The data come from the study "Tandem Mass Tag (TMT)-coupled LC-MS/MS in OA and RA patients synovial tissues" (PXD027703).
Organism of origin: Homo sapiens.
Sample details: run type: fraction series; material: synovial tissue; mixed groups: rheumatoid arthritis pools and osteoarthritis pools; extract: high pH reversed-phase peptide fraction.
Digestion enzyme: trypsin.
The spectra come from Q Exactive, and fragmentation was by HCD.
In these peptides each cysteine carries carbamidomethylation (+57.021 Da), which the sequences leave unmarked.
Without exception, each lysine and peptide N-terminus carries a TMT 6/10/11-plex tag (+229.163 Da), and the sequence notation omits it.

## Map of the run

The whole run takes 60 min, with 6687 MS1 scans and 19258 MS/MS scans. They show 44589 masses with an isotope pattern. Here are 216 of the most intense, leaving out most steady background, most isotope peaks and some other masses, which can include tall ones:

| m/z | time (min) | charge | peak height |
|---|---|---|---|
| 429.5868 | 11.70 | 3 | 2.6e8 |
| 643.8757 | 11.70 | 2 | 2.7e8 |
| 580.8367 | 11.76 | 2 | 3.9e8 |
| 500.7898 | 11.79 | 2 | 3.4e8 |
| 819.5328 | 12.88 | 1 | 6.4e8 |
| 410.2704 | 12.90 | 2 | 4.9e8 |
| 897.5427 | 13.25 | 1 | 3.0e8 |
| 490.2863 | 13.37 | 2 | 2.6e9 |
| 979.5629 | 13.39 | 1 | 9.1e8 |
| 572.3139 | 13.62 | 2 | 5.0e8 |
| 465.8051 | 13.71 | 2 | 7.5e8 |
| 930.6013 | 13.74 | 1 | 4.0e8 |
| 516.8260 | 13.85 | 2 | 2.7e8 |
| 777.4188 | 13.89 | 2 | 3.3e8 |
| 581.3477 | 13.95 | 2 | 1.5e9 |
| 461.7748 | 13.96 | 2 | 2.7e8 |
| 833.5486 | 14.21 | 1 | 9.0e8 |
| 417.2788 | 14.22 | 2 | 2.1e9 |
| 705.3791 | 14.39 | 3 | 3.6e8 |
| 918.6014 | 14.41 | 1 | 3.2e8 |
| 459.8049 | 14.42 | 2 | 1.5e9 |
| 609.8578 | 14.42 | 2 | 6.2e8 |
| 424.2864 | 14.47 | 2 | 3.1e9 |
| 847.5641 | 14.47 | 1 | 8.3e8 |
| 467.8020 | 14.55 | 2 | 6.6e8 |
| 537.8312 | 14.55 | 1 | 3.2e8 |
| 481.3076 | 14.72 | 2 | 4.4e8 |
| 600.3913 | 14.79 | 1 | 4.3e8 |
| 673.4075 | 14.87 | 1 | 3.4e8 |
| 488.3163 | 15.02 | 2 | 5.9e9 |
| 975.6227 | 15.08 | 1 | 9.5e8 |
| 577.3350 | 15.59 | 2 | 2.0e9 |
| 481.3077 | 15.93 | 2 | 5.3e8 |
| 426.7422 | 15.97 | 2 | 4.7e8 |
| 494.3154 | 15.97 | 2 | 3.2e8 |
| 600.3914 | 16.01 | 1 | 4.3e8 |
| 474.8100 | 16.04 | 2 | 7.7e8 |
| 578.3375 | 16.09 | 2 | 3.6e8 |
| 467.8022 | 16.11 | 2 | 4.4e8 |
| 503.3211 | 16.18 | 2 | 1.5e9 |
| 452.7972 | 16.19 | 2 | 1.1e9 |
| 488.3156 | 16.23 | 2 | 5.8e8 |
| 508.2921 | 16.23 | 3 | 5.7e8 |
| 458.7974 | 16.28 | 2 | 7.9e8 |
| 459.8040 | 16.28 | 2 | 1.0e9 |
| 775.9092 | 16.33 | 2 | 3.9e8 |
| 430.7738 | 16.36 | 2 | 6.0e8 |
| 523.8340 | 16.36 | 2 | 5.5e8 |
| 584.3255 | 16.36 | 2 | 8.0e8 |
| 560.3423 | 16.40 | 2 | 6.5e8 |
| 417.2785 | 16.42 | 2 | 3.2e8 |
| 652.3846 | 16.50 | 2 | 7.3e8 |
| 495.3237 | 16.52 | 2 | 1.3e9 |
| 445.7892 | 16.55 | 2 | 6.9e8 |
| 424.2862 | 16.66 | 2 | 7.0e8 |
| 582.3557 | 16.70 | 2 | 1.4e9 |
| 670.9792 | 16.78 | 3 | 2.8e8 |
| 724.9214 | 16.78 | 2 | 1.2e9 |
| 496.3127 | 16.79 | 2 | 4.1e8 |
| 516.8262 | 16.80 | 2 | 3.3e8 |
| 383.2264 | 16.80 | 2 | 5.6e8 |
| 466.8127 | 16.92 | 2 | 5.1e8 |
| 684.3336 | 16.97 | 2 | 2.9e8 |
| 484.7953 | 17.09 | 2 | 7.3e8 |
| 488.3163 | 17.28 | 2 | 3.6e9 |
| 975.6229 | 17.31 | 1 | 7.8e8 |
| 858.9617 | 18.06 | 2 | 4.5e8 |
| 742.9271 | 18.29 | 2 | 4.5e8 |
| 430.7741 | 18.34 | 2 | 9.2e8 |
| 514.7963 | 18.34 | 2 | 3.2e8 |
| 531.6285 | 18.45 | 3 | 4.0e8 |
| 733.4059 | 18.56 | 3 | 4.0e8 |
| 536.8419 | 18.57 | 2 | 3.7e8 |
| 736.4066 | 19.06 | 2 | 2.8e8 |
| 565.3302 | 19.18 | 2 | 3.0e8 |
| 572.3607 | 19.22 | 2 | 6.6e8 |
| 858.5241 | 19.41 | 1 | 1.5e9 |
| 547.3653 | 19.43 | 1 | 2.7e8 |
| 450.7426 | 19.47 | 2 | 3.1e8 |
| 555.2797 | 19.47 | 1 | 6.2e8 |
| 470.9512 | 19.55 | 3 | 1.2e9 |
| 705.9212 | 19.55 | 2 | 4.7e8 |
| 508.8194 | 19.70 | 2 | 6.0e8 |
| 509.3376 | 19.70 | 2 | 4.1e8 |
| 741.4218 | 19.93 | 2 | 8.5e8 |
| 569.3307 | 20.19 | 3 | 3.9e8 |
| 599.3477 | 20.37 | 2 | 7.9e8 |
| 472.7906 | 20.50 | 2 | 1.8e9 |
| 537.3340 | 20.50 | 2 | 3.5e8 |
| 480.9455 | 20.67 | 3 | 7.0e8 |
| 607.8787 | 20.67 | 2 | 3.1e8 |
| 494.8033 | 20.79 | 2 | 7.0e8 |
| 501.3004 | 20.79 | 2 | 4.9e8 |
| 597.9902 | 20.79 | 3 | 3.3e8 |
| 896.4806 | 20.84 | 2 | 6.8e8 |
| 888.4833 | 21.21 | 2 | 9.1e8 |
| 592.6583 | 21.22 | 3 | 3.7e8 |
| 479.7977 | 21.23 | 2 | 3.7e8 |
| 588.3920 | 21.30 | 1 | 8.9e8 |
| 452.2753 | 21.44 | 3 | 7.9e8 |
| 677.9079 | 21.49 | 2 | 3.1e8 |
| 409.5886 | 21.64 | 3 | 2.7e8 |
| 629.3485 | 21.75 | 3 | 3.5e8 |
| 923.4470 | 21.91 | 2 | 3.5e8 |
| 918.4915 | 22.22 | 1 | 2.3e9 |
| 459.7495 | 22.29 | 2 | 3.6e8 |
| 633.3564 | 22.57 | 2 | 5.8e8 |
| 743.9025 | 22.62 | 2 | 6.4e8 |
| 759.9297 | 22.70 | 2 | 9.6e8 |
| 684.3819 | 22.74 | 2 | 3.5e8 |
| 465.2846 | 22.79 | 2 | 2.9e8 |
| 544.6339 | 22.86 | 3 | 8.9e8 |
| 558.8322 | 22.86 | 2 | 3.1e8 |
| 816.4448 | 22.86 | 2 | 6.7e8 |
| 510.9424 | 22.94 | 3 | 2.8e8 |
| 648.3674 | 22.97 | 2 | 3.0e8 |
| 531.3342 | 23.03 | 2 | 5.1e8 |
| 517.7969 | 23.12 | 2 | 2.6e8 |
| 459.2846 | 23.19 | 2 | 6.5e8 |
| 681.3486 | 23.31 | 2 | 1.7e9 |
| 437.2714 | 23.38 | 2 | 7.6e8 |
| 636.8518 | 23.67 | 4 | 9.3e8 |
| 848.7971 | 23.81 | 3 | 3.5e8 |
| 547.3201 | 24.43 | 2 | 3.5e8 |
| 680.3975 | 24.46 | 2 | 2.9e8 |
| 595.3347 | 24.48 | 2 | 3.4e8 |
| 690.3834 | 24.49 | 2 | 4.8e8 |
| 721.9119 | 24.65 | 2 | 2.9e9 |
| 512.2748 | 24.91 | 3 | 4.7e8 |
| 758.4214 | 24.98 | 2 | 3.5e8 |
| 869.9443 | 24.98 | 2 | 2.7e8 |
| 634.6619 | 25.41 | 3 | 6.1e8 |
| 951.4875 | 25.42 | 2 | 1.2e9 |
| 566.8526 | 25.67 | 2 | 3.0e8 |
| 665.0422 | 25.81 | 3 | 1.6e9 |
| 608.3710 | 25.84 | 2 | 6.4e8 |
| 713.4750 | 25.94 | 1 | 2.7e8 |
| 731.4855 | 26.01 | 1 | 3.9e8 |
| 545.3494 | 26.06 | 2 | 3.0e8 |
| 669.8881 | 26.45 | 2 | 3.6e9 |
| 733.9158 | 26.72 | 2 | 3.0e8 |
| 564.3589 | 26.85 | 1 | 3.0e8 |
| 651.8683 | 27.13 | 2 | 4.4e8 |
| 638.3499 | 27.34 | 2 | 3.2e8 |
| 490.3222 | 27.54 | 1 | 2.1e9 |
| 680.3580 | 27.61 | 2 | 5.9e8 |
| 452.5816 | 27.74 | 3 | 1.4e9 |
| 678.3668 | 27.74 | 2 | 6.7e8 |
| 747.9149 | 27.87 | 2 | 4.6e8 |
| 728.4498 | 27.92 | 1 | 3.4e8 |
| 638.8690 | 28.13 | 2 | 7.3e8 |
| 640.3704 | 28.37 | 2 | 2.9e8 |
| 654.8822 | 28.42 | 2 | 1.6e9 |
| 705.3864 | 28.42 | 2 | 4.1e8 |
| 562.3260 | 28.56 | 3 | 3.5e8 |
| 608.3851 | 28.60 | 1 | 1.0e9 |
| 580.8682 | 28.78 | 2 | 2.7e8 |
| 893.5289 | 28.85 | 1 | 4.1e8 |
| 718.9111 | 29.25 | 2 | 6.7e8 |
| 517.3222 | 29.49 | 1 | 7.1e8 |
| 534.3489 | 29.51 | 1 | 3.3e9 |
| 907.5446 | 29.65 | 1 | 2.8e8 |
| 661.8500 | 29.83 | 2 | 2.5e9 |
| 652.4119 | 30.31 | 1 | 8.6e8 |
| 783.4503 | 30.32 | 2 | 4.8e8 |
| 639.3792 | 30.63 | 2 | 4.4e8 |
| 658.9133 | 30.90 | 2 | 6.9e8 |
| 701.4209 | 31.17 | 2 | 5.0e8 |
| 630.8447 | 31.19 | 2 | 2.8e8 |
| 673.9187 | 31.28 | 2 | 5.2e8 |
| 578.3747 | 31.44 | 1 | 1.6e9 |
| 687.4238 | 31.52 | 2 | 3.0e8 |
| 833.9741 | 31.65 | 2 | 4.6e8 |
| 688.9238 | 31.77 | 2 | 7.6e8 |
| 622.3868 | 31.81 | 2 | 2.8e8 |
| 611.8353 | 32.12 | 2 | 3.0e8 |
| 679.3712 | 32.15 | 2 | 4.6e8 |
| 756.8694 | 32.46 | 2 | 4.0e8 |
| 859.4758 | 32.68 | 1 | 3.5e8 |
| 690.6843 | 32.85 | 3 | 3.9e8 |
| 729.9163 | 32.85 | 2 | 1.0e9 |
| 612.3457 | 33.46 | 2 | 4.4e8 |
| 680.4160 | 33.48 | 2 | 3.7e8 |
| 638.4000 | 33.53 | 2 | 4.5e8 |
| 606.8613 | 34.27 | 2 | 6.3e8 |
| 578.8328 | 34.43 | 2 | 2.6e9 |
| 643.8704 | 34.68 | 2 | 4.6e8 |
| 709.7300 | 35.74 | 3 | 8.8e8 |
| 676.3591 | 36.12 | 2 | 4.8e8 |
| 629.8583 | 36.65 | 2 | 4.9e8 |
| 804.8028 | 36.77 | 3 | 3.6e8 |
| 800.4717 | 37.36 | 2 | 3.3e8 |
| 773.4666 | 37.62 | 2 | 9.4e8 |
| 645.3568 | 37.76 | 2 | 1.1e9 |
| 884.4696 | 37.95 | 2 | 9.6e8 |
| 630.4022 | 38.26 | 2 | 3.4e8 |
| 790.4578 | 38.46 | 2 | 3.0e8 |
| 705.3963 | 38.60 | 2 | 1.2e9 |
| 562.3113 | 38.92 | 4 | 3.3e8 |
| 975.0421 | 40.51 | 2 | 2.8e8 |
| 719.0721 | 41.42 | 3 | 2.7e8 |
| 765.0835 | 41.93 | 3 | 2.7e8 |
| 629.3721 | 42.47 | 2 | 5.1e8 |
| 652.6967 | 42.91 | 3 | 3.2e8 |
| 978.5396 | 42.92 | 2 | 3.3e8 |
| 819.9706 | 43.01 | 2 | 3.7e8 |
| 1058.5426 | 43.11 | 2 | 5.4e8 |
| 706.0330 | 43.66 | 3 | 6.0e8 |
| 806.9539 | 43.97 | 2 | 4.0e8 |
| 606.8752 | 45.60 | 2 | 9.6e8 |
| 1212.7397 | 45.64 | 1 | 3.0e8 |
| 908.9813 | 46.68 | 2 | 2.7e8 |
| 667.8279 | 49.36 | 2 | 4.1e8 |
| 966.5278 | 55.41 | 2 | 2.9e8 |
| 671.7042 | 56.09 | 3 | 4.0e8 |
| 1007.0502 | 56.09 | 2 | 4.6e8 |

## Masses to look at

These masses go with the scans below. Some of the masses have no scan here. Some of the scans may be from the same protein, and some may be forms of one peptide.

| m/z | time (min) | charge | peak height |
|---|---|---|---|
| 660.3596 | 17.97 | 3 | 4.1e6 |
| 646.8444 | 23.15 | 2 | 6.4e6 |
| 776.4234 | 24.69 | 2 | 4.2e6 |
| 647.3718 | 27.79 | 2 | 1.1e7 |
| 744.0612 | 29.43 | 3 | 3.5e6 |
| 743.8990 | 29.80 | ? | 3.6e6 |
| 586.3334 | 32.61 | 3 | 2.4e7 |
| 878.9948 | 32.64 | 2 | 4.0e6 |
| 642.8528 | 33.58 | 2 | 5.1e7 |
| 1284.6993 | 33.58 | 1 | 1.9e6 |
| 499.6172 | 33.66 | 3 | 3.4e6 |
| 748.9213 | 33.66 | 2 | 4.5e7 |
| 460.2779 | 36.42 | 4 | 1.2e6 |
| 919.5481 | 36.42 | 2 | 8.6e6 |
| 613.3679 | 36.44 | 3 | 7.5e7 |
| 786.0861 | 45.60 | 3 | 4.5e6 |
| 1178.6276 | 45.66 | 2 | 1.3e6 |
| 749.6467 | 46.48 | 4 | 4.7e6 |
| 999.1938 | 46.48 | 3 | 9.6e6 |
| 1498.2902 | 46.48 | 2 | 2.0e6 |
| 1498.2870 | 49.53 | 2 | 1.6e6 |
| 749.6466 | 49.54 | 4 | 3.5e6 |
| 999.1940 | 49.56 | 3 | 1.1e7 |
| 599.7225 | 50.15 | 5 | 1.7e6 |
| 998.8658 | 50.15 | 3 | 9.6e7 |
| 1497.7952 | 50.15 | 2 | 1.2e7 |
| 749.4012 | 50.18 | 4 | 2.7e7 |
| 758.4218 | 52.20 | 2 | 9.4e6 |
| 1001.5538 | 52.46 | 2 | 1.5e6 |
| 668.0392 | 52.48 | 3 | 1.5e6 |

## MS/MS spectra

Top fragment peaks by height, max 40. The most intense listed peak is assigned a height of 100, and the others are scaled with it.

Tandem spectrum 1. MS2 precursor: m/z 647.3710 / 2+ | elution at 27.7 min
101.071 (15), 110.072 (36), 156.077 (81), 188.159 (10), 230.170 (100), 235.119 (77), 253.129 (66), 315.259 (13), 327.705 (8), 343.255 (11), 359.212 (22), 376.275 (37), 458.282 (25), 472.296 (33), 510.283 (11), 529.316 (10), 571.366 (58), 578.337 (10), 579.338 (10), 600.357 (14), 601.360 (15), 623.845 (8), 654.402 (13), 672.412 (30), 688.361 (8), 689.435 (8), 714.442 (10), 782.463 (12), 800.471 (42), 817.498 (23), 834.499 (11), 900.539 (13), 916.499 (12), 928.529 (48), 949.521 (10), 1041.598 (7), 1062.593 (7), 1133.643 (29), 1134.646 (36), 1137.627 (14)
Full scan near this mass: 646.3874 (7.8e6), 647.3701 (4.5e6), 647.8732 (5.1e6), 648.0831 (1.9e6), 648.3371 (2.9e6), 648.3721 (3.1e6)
What it could be:
  ELVTQQLPH (confidence 0.99)
Protein: Protein S100-A13 (S100A13, Q99584)
Fragment ions:
| m/z | ion |
|---|---|
| 230.170 | tag ion |
| 156.077 | y1 |
| 235.119 | y2-H2O |
| 253.129 | y2 |
| 571.366 | b3 |
| 928.529 | b6 |
| 800.471 | b5 |
| 110.072 | imm(H) |
| 472.296 | b2 |
| 672.412 | b4 |
| 359.212 | b1 |
| 101.071 | imm(Q) |
| 900.539 | a6 |
| 654.402 | b4-H2O |
| 782.463 | b5-H2O |

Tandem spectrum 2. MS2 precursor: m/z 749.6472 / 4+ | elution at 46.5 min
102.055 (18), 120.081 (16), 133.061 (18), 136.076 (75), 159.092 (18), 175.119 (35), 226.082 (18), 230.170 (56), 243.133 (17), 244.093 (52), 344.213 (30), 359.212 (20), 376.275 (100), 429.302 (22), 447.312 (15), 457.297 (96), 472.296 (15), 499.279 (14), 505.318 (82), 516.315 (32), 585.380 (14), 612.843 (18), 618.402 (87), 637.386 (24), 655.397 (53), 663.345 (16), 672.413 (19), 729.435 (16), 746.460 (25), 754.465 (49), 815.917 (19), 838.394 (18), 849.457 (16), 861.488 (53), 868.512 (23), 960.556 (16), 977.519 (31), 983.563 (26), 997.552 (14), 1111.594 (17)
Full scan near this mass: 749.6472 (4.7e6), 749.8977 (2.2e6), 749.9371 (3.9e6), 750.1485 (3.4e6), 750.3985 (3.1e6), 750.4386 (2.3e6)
What it could be:
  NIPTVNENLENYYLEVN[+0.9840]QLEK (confidence 0.99)
Protein: Lumican (LUM, P51884)
Fragment ions:
| m/z | ion |
|---|---|
| 376.275 | y1 |
| 457.297 | b2 |
| 618.402 | y3 |
| 505.318 | y2 |
| 136.076 | imm(Y) |
| 230.170 | tag ion |
| 655.397 | b4 |
| 861.488 | y5 |
| 244.093 | internal NE |
| 754.465 | b5 |
| 344.213 | b1 |
| 746.460 | y4 |
| 637.386 | b4-H2O |
| 868.512 | b6 |
| 429.302 | a2 |
| 226.082 | internal NE-H2O |
| 102.055 | imm(E) |
| 243.133 | internal LE |
| 1111.594 | b8 |
| 729.435 | y4-NH3 |
| 960.556 | y6 |
| 997.552 | b7 |

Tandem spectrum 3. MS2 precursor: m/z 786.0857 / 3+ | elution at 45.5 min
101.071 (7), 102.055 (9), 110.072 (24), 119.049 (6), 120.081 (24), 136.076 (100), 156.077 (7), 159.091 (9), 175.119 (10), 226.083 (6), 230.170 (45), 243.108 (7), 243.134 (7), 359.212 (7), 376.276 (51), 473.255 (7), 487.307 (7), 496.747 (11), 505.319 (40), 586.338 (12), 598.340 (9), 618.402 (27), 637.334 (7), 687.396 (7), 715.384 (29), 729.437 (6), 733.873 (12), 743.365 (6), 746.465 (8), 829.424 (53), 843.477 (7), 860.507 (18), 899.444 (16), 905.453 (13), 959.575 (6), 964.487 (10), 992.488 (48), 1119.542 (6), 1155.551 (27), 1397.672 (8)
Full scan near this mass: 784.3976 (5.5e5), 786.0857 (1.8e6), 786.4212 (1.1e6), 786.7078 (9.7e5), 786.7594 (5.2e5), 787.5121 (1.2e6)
Compared with scan 2, the neutral mass is about 639.32 Da lighter. The peaks in common include that scan's y1, y2, y3 and y4.
What it could be:
  ENLENYYLEVNQLEK (confidence 0.99)
Protein: Lumican (LUM, P51884)
Fragment ions:
| m/z | ion |
|---|---|
| 136.076 | imm(Y) |
| 829.424 | b5 |
| 376.276 | y1 |
| 992.488 | b6 |
| 230.170 | tag ion |
| 505.319 | y2 |
| 715.384 | b4 |
| 618.402 | y3 |
| 1155.551 | b7 |
| 860.507 | y5 |
| 586.338 | b3 |
| 964.487 | a6 |
| 102.055 | imm(E) |
| 746.465 | y4 |
| 1397.672 | b9 |
| 359.212 | b1 |
| 101.071 | imm(Q) |
| 473.255 | b2 |
| 487.307 | y2-H2O |
| 243.134 | internal LE |
| 243.108 | internal NQ |
| 843.477 | y5-NH3 |
| 729.437 | y4-NH3 |
| 959.575 | y6 |

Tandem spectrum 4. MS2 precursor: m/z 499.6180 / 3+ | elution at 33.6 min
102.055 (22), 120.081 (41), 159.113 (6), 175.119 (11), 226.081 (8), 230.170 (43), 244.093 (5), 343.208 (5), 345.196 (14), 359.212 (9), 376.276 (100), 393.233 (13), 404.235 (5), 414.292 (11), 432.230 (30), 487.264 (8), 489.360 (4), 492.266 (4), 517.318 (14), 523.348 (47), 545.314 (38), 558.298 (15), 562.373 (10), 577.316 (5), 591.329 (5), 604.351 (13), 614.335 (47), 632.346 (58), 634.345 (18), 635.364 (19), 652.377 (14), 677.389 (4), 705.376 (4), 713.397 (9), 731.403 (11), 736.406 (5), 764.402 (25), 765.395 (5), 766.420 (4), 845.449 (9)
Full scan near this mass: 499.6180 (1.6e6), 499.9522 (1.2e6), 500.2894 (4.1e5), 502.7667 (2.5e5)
What it could be:
  DSLSVNEFK (confidence 0.99)
Protein: Protein S100-A13 (S100A13, Q99584)
Fragment ions:
| m/z | ion |
|---|---|
| 376.276 | y1 |
| 632.346 | b4 |
| 523.348 | y2 |
| 614.335 | b4-H2O |
| 230.170 | tag ion |
| 120.081 | imm(F) |
| 545.314 | b3 |
| 432.230 | b2 |
| 102.055 | imm(E) |
| 635.364 | y3-NH3 |
| 652.377 | y3 |
| 345.196 | b1 |
| 517.318 | a3 |
| 604.351 | a4 |
| 731.403 | b5 |
| 845.449 | b6 |
| 713.397 | b5-H2O |
| 226.081 | internal NE-H2O |
| 404.235 | a2 |
| 244.093 | internal NE |
| 766.420 | y4 |

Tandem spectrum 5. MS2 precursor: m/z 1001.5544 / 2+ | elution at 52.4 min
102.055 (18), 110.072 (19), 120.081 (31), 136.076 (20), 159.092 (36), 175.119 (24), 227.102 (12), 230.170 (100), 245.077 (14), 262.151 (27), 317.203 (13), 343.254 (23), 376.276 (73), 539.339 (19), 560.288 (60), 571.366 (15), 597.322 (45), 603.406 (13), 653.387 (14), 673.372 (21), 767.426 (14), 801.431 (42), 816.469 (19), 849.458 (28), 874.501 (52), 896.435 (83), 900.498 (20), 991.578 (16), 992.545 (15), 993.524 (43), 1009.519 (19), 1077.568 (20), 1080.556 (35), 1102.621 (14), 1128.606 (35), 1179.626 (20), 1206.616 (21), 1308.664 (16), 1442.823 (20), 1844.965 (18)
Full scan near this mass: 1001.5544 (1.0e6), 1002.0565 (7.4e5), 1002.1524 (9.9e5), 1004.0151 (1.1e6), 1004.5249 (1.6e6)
What it could be:
  SQDLQVIDLLTVGESR (confidence 0.99)
Protein: Thrombospondin-3 (THBS3, P49746)
Fragment ions:
| m/z | ion |
|---|---|
| 230.170 | tag ion |
| 560.288 | b3 |
| 874.501 | y8 |
| 801.431 | b5 |
| 1128.606 | b8 |
| 262.151 | y2 |
| 175.119 | y1 |
| 673.372 | b4 |
| 900.498 | b6 |
| 1442.823 | y13 |
| 102.055 | imm(E) |
| 992.545 | parent-H2O++ |
| 1102.621 | y10 |
| 317.203 | b1 |

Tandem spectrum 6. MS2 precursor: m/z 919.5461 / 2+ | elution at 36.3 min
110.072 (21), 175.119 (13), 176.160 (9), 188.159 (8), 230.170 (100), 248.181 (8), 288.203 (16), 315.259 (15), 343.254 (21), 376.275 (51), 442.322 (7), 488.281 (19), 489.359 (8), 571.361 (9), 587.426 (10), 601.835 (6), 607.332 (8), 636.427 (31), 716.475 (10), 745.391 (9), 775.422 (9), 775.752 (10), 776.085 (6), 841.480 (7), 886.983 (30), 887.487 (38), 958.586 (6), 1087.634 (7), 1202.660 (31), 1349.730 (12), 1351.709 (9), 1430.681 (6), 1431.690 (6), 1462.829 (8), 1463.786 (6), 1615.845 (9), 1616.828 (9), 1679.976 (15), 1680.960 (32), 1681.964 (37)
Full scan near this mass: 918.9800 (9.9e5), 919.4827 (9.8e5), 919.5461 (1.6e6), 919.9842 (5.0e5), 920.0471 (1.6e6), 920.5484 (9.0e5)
What it could be:
  KELEEDFIK (confidence 0.99)
Protein: Coactosin-like protein (COTL1, Q14019)
Fragment ions:
| m/z | ion |
|---|---|
| 230.170 | tag ion |
| 376.275 | y1 |
| 1202.660 | b6 |
| 636.427 | y3 |
| 1349.730 | b7 |
| 716.475 | b2 |
| 587.426 | b1 |
| 489.359 | y2 |
| 1462.829 | b8 |
| 1087.634 | b5 |
| 958.586 | b4 |
| 601.835 | b6++ |

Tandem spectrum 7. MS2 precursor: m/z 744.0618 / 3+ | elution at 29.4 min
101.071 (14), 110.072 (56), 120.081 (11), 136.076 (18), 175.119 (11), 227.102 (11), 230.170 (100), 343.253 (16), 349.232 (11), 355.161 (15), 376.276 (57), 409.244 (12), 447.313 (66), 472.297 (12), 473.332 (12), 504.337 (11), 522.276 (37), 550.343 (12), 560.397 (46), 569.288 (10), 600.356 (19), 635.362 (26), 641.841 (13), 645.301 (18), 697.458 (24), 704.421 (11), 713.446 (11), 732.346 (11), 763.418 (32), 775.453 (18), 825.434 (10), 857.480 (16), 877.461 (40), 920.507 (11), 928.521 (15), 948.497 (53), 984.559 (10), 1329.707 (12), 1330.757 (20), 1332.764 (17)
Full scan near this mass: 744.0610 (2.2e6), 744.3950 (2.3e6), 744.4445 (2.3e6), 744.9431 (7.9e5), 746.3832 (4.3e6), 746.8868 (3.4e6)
What it could be:
  YEIQNAPEQACHLAK (confidence 0.99)
Protein: 14-3-3 protein gamma (YWHAG, P61981)
Fragment ions:
| m/z | ion |
|---|---|
| 230.170 | tag ion |
| 447.313 | y2 |
| 376.276 | y1 |
| 110.072 | imm(H) |
| 948.497 | b6 |
| 560.397 | y3 |
| 877.461 | b5 |
| 522.276 | b2 |
| 763.418 | b4 |
| 635.362 | b3 |
| 697.458 | y4 |
| 136.076 | imm(Y) |
| 857.480 | y5 |
| 928.521 | y6 |
| 355.161 | internal PEQ |
| 101.071 | imm(Q) |
| 641.841 | y9++ |
| 349.232 | y4++ |
| 227.102 | internal PE |
| 920.507 | a6 |

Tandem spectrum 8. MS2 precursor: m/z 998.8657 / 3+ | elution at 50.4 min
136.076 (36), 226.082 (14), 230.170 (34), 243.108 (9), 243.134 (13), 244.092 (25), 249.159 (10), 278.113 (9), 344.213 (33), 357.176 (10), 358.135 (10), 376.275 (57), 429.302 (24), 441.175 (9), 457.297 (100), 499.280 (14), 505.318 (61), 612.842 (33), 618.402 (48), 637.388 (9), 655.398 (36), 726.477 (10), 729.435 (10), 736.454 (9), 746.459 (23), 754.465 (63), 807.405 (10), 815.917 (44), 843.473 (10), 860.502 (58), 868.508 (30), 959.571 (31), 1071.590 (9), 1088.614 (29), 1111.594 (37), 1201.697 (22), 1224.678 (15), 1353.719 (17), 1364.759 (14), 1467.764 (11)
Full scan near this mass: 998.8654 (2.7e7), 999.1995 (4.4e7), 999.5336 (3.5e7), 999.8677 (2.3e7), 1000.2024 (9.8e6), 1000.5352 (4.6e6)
Relative to scan 2, the neutral mass is about 0.98 Da lighter. Recurring here: that scan's b4, b5, b6, b8, y1, y2, y3 and y4. Shifted by that mass: scan 2's y5 to 860.502, y6 to 959.571.
What it could be:
  NIPTVNENLENYYLEVNQLEK (confidence 0.99)
Protein: Lumican (LUM, P51884)
Fragment ions:
| m/z | ion |
|---|---|
| 457.297 | b2 |
| 754.465 | b5 |
| 505.318 | y2 |
| 860.502 | y5 |
| 376.275 | y1 |
| 618.402 | y3 |
| 1111.594 | b8 |
| 655.398 | b4 |
| 136.076 | imm(Y) |
| 230.170 | tag ion |
| 344.213 | b1 |
| 959.571 | y6 |
| 868.508 | b6 |
| 1088.614 | y7 |
| 244.092 | internal NE |
| 429.302 | a2 |
| 746.459 | y4 |
| 1201.697 | y8 |
| 1353.719 | b10 |
| 1224.678 | b9 |
| 1364.759 | y9 |
| 226.082 | internal NE-H2O |
| 243.134 | internal LE |
| 1467.764 | b11 |
| 729.435 | y4-NH3 |
| 358.135 | internal NEN |
| 357.176 | internal ENL |
| 843.473 | y5-NH3 |
| 736.454 | b5-H2O |
| 441.175 | internal NYY |
| 637.388 | b4-H2O |
| 278.113 | internal NY |
| 1071.590 | y7-NH3 |
| 243.108 | internal NQ |

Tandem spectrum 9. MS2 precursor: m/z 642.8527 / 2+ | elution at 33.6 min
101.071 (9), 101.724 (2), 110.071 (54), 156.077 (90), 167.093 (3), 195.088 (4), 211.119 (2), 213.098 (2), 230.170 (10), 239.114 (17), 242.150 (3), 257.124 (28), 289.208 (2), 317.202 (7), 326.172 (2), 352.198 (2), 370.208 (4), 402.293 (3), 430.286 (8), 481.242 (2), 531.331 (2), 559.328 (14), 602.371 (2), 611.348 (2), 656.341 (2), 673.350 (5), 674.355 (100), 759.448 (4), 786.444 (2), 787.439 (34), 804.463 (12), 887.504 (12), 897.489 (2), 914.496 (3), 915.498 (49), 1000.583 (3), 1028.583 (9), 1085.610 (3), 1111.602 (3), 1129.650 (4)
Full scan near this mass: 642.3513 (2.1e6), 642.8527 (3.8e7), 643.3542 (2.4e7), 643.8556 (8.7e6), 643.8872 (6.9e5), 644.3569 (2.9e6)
What it could be:
  SLEDLQLTH (confidence 0.99)
Protein: Lumican (LUM, P51884)
Fragment ions:
| m/z | ion |
|---|---|
| 674.355 | b4 |
| 156.077 | y1 |
| 110.071 | imm(H) |
| 915.498 | b6 |
| 787.439 | b5 |
| 257.124 | y2 |
| 239.114 | y2-H2O |
| 559.328 | b3 |
| 887.504 | a6 |
| 230.170 | tag ion |
| 1028.583 | b7 |
| 101.071 | imm(Q) |
| 430.286 | b2 |
| 317.202 | b1 |
| 759.448 | a5 |
| 370.208 | y3 |
| 1000.583 | a7 |
| 402.293 | a2 |
| 242.150 | internal LQ |
| 656.341 | b4-H2O |
| 531.331 | a3 |
| 897.489 | b6-H2O |
| 289.208 | a1 |
| 611.348 | y5 |
| 352.198 | y3-H2O |
| 481.242 | y4-NH3 |

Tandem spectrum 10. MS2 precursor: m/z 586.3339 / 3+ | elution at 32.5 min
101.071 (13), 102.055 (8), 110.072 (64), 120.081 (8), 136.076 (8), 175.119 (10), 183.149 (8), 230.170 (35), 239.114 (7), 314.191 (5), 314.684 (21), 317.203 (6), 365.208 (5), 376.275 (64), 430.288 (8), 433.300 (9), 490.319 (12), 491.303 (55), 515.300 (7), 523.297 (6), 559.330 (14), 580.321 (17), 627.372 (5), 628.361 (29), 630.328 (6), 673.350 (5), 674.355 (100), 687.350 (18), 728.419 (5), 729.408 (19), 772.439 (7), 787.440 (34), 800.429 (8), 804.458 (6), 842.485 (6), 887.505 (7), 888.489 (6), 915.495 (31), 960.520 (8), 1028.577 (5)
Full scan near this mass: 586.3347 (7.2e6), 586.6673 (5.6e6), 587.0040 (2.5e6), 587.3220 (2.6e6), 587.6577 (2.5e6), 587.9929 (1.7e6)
Relative to scan 9, this peptide measures about 472.29 Da heavier. The peaks in common include that scan's b1, b2, b3, b4, b5, b6 and b7. Shifted by that mass: that scan's y1 to 628.361 (y3 here), y2 to 729.408 (y4 here), y3 to 842.485 (y5 here).
What it could be:
  SLEDLQLTHN[+0.9840]K (confidence 0.98)
Protein: Lumican (LUM, P51884)
Fragment ions:
| m/z | ion |
|---|---|
| 674.355 | b4 |
| 376.275 | y1 |
| 110.072 | imm(H) |
| 491.303 | y2 |
| 230.170 | tag ion |
| 787.440 | b5 |
| 915.495 | b6 |
| 628.361 | y3 |
| 314.684 | y3++ |
| 729.408 | y4 |
| 559.330 | b3 |
| 101.071 | imm(Q) |
| 430.288 | b2 |
| 102.055 | imm(E) |
| 887.505 | a6 |
| 239.114 | internal TH |
| 842.485 | y5 |
| 317.203 | b1 |
| 1028.577 | b7 |
| 365.208 | y4++ |

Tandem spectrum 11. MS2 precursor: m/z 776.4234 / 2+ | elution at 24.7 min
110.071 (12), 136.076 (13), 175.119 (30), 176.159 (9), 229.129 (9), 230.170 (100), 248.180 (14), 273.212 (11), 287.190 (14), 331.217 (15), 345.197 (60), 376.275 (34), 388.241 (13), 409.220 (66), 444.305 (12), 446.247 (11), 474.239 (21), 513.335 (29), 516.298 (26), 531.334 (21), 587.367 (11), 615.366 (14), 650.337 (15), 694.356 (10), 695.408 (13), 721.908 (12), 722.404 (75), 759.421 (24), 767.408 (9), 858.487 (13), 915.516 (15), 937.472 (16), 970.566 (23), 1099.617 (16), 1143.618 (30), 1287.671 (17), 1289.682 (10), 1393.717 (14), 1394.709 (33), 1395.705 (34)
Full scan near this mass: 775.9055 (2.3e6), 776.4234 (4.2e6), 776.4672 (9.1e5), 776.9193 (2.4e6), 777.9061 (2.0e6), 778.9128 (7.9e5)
What it could be:
  GTQVSGVGIDYAR (confidence 0.99)
Protein: Thrombospondin-3 (THBS3, P49746)
Fragment ions:
| m/z | ion |
|---|---|
| 230.170 | tag ion |
| 409.220 | y3 |
| 175.119 | y1 |
| 1143.618 | b10 |
| 516.298 | b3 |
| 759.421 | b6 |
| 937.472 | y9 |
| 915.516 | b8 |
| 615.366 | b4 |
| 287.190 | b1 |
| 136.076 | imm(Y) |
| 858.487 | b7 |
| 388.241 | b2 |
| 587.367 | a4 |
| 694.356 | y6 |
| 229.129 | y2-NH3 |
| 767.408 | parent-H2O++ |

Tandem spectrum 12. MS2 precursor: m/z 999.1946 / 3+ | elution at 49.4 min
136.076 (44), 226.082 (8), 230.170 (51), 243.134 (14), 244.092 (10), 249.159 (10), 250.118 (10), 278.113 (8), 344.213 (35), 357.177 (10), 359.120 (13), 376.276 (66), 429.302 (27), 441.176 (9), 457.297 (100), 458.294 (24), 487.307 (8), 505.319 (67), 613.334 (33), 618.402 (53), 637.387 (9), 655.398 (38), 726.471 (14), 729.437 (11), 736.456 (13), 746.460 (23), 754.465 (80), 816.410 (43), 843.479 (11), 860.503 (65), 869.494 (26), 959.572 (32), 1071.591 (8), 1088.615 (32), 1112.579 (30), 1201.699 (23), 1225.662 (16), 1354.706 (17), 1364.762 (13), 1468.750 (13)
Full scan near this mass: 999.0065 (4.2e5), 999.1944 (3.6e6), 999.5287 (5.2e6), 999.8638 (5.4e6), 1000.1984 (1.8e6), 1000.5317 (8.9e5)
The same neutral mass as scan 2, in a different charge state, but 3 min later. A modification may sit on another residue here, which would move the fragments between the two sites. The peaks in common include scan 2's b1, b2, b4, b5, y1, y2, y3 and y4.
What it could be:
  NIPTVN[+0.9840]ENLENYYLEVNQLEK (confidence 0.95)
Protein: Lumican (LUM, P51884)
Fragment ions:
| m/z | ion |
|---|---|
| 457.297 | b2 |
| 754.465 | b5 |
| 505.319 | y2 |
| 376.276 | y1 |
| 860.503 | y5 |
| 618.402 | y3 |
| 230.170 | tag ion |
| 136.076 | imm(Y) |
| 655.398 | b4 |
| 344.213 | b1 |
| 959.572 | y6 |
| 1088.615 | y7 |
| 1112.579 | b8 |
| 429.302 | a2 |
| 869.494 | b6 |
| 1201.699 | y8 |
| 746.460 | y4 |
| 1354.706 | b10 |
| 1225.662 | b9 |
| 243.134 | internal LE |
| 726.471 | a5 |
| 1364.762 | y9 |
| 359.120 | internal N[+0.9840]EN |
| 1468.750 | b11 |
| 736.456 | b5-H2O |
| 843.479 | y5-NH3 |
| 729.437 | y4-NH3 |
| 244.092 | internal EN |
| 250.118 | internal NY-CO |
| 357.177 | internal ENL |
| 441.176 | internal NYY |
| 637.387 | b4-H2O |
| 226.082 | internal EN-H2O |
| 278.113 | internal NY |
| 487.307 | y2-H2O |
| 1071.591 | y7-NH3 |

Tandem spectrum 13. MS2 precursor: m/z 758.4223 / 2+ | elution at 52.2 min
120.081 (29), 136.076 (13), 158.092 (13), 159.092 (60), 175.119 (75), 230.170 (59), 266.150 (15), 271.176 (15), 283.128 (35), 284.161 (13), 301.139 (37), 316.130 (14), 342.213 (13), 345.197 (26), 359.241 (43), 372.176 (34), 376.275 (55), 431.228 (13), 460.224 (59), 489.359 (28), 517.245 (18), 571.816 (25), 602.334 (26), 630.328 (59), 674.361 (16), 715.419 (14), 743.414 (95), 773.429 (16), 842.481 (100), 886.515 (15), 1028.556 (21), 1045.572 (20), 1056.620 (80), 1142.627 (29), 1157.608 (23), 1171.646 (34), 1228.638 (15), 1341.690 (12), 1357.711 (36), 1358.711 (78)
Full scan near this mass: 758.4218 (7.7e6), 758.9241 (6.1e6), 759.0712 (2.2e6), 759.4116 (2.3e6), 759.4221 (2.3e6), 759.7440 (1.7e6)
What it could be:
  DDGLLVWEAIR (confidence 0.99)
Protein: Polyunsaturated fatty acid 5-lipoxygenase (ALOX5, P09917)
Fragment ions:
| m/z | ion |
|---|---|
| 842.481 | b6 |
| 743.414 | b5 |
| 1056.620 | y9 |
| 175.119 | y1 |
| 159.092 | imm(W) |
| 460.224 | b2 |
| 630.328 | b4 |
| 230.170 | tag ion |
| 359.241 | y3 |
| 1171.646 | y10 |
| 602.334 | a4 |
| 345.197 | b1 |
| 1157.608 | b8 |
| 1028.556 | b7 |
| 517.245 | b3 |
| 674.361 | y5 |
| 773.429 | y6 |
| 886.515 | y7 |
| 271.176 | y2-NH3 |
| 1228.638 | b9 |
| 715.419 | a5 |
| 316.130 | internal WE |
| 158.092 | y1-NH3 |
| 342.213 | y3-NH3 |

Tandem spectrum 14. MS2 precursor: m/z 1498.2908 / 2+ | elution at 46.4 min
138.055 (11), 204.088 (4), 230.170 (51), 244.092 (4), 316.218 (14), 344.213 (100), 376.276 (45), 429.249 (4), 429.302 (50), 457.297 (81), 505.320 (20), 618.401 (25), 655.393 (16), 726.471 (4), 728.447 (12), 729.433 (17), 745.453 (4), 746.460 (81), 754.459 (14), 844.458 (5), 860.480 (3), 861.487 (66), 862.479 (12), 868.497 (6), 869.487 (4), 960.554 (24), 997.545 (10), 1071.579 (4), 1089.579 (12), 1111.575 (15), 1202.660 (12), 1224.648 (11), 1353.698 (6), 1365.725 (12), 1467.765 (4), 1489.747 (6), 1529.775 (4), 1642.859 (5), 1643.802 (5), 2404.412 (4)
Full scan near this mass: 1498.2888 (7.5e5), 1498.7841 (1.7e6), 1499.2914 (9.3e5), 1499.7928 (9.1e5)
Same neutral mass as scan 12, in a different charge state, but 3 min earlier. A modification may sit on another residue here, which would move the fragments between the two sites. Recurring here: scan 12's b1, b2, b4, b5, y1, y2, y3 and y4.
What it could be:
  NIPTVNENLENYYLEVN[+0.9840]QLEK (confidence 0.99)
Protein: Lumican (LUM, P51884)
Fragment ions:
| m/z | ion |
|---|---|
| 344.213 | b1 |
| 746.460 | y4 |
| 457.297 | b2 |
| 861.487 | y5 |
| 230.170 | tag ion |
| 429.302 | a2 |
| 376.276 | y1 |
| 618.401 | y3 |
| 960.554 | y6 |
| 505.320 | y2 |
| 729.433 | y4-NH3 |
| 655.393 | b4 |
| 1111.575 | b8 |
| 754.459 | b5 |
| 316.218 | a1 |
| 1202.660 | y8 |
| 728.447 | y4-H2O |
| 1089.579 | y7 |
| 1365.725 | y9 |
| 997.545 | b7 |
| 868.497 | b6 |
| 1353.698 | b10 |
| 1489.747 | parent-NH3++ |
| 844.458 | y5-NH3 |
| 1642.859 | y11 |
| 726.471 | a5 |
| 1467.765 | b11 |
| 1071.579 | y7-H2O |
| 244.092 | internal NE |

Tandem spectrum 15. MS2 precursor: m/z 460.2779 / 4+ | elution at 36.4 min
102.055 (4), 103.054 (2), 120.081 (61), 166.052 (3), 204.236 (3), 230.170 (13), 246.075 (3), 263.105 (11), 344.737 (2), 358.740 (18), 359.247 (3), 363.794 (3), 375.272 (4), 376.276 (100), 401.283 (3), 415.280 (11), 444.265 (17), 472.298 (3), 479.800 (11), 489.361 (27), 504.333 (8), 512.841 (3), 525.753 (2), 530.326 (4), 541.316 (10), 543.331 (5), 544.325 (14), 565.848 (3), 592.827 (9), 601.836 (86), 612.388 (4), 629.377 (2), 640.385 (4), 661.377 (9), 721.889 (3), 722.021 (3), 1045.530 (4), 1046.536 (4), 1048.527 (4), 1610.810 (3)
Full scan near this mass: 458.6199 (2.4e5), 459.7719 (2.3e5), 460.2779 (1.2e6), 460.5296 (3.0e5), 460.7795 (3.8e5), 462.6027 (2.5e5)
Same neutral mass as scan 6, in a different charge state and at about the same time. The peaks in common include that scan's b6++, y1 and y2.
What it could be:
  KELEEDFIK (confidence 0.99)
Protein: Coactosin-like protein (COTL1, Q14019)
Fragment ions:
| m/z | ion |
|---|---|
| 376.276 | y1 |
| 601.836 | b6++ |
| 120.081 | imm(F) |
| 489.361 | y2 |
| 358.740 | b2++ |
| 544.325 | b5++ |
| 230.170 | tag ion |
| 479.800 | b4++ |
| 263.105 | internal DF |
| 415.280 | b3++ |
| 592.827 | b6-H2O++ |
| 102.055 | imm(E) |
| 359.247 | y1-NH3 |

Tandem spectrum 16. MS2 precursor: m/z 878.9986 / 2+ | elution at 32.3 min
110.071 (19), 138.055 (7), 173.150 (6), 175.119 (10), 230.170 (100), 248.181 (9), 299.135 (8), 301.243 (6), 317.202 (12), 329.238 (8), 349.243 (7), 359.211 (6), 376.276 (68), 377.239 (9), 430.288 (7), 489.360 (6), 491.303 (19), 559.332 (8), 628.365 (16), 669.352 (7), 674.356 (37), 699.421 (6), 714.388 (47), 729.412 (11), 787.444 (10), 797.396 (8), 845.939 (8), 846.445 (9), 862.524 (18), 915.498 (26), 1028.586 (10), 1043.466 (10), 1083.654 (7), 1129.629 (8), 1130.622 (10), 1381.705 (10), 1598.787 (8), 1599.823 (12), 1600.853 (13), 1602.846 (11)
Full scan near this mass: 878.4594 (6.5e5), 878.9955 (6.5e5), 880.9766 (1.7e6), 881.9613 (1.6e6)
Same neutral mass as scan 10, in a different charge state and at about the same time. Recurring here: that scan's b4, b5, b6, b7, y1, y2, y3 and y4.
What it could be:
  SLEDLQLTHN[+0.9840]K (confidence 0.99)
Protein: Lumican (LUM, P51884)
Fragment ions:
| m/z | ion |
|---|---|
| 230.170 | tag ion |
| 376.276 | y1 |
| 674.356 | b4 |
| 915.498 | b6 |
| 491.303 | y2 |
| 110.071 | imm(H) |
| 628.365 | y3 |
| 317.202 | b1 |
| 729.412 | y4 |
| 787.444 | b5 |
| 1028.586 | b7 |
| 1381.705 | b10 |
| 1129.629 | b8 |
| 559.332 | b3 |
| 1083.654 | y7 |
| 430.288 | b2 |

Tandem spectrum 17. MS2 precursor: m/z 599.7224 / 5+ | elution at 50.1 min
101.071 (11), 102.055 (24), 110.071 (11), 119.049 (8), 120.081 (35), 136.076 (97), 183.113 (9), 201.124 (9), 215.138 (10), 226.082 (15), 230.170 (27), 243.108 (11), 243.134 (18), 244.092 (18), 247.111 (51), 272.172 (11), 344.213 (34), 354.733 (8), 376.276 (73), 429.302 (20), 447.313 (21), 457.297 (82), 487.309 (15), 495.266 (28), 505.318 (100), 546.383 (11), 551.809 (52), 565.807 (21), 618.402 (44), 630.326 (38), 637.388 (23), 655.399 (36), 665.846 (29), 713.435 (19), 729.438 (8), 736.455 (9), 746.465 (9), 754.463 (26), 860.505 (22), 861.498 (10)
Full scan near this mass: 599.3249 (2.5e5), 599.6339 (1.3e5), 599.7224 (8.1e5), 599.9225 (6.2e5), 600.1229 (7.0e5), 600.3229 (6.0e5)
The same neutral mass as scan 8, at another charge and at about the same time. The peaks in common include that scan's b2, b4, b5, y1, y2, y3, y4 and y5.
What it could be:
  NIPTVNENLENYYLEVNQLEK (confidence 0.90)
Protein: Lumican (LUM, P51884)
Fragment ions:
| m/z | ion |
|---|---|
| 505.318 | y2 |
| 136.076 | imm(Y) |
| 457.297 | b2 |
| 376.276 | y1 |
| 618.402 | y3 |
| 655.399 | b4 |
| 344.213 | b1 |
| 230.170 | tag ion |
| 754.463 | b5 |
| 102.055 | imm(E) |
| 637.388 | b4-H2O |
| 860.505 | y5 |
| 429.302 | a2 |
| 243.134 | internal LE |
| 244.092 | internal NE |
| 487.309 | y2-H2O |
| 226.082 | internal NE-H2O |
| 243.108 | internal NQ |
| 101.071 | imm(Q) |
| 215.138 | internal LE-CO |
| 736.455 | b5-H2O |
| 183.113 | internal TV-H2O |
| 746.465 | y4 |
| 201.124 | internal TV |
| 729.438 | y4-NH3 |

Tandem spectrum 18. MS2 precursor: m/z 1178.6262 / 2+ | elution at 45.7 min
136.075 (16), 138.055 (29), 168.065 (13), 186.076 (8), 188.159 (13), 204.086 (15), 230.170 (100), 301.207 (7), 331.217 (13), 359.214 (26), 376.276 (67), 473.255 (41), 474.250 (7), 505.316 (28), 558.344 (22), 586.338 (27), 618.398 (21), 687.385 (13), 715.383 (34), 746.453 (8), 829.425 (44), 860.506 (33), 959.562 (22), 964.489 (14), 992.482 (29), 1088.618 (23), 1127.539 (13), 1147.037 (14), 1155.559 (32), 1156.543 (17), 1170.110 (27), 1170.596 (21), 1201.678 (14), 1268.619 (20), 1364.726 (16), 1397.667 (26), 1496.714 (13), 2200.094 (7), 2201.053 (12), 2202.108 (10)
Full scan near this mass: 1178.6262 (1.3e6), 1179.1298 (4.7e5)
The same neutral mass as scan 3, in a different charge state and at about the same time. Recurring here: scan 3's b7, b9, y1, y2, y3, y4, y5 and y6.
What it could be:
  ENLENYYLEVNQLEK (confidence 0.99)
Protein: Lumican (LUM, P51884)
Fragment ions:
| m/z | ion |
|---|---|
| 230.170 | tag ion |
| 376.276 | y1 |
| 829.425 | b5 |
| 473.255 | b2 |
| 715.383 | b4 |
| 860.506 | y5 |
| 1155.559 | b7 |
| 992.482 | b6 |
| 505.316 | y2 |
| 586.338 | b3 |
| 1170.110 | parent-NH3++ |
| 1397.667 | b9 |
| 359.214 | b1 |
| 1088.618 | y7 |
| 558.344 | a3 |
| 959.562 | y6 |
| 618.398 | y3 |
| 1268.619 | b8 |
| 136.075 | imm(Y) |
| 1201.678 | y8 |
| 964.489 | a6 |
| 331.217 | a1 |
| 687.385 | a4 |
| 746.453 | y4 |

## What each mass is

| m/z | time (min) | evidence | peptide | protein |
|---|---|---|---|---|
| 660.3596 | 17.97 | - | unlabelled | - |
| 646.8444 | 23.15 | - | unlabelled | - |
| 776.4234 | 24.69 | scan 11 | GTQVSGVGIDYAR | THBS3 |
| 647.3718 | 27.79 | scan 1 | ELVTQQLPH | S100A13 |
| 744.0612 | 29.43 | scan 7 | YEIQNAPEQACHLAK | YWHAG |
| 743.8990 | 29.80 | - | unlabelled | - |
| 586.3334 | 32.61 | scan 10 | SLEDLQLTHN[+0.9840]K | LUM |
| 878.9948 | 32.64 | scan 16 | SLEDLQLTHN[+0.9840]K | LUM |
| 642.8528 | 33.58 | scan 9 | SLEDLQLTH | LUM |
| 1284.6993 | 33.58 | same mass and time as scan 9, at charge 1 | SLEDLQLTH | LUM |
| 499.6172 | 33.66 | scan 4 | DSLSVNEFK | S100A13 |
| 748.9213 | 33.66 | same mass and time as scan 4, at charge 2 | DSLSVNEFK | S100A13 |
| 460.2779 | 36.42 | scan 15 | KELEEDFIK | COTL1 |
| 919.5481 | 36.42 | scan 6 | KELEEDFIK | COTL1 |
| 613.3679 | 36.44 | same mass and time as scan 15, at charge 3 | KELEEDFIK | COTL1 |
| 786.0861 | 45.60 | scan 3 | ENLENYYLEVNQLEK | LUM |
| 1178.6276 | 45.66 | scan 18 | ENLENYYLEVNQLEK | LUM |
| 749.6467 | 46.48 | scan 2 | NIPTVNENLENYYLEVN[+0.9840]QLEK | LUM |
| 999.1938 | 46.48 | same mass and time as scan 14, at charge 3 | NIPTVNENLENYYLEVN[+0.9840]QLEK | LUM |
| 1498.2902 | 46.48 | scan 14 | NIPTVNENLENYYLEVN[+0.9840]QLEK | LUM |
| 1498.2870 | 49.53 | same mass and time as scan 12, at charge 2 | NIPTVN[+0.9840]ENLENYYLEVNQLEK | LUM |
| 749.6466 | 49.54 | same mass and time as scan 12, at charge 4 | NIPTVN[+0.9840]ENLENYYLEVNQLEK | LUM |
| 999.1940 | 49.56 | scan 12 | NIPTVN[+0.9840]ENLENYYLEVNQLEK | LUM |
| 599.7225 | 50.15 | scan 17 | NIPTVNENLENYYLEVNQLEK | LUM |
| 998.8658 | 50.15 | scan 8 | NIPTVNENLENYYLEVNQLEK | LUM |
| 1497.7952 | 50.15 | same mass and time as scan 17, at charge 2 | NIPTVNENLENYYLEVNQLEK | LUM |
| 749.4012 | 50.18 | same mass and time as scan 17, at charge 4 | NIPTVNENLENYYLEVNQLEK | LUM |
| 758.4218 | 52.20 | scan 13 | DDGLLVWEAIR | ALOX5 |
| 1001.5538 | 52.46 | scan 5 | SQDLQVIDLLTVGESR | THBS3 |
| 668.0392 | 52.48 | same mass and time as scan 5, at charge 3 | SQDLQVIDLLTVGESR | THBS3 |

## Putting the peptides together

- Scans 1 and 4: 2 peptides of Protein S100-A13 (S100A13, Q99584). These scans cover residues 31-48 of its 98 residues.
- Scans 2, 3, 8, 9, 10, 12, 14, 16, 17 and 18: 4 peptides of Lumican (LUM, P51884). These scans cover residues 138-148 and 268-288 of its 338 residues.
- Scans 5 and 11: 2 peptides of Thrombospondin-3 (THBS3, P49746). These scans cover residues 22-37 and 350-362 of its 956 residues.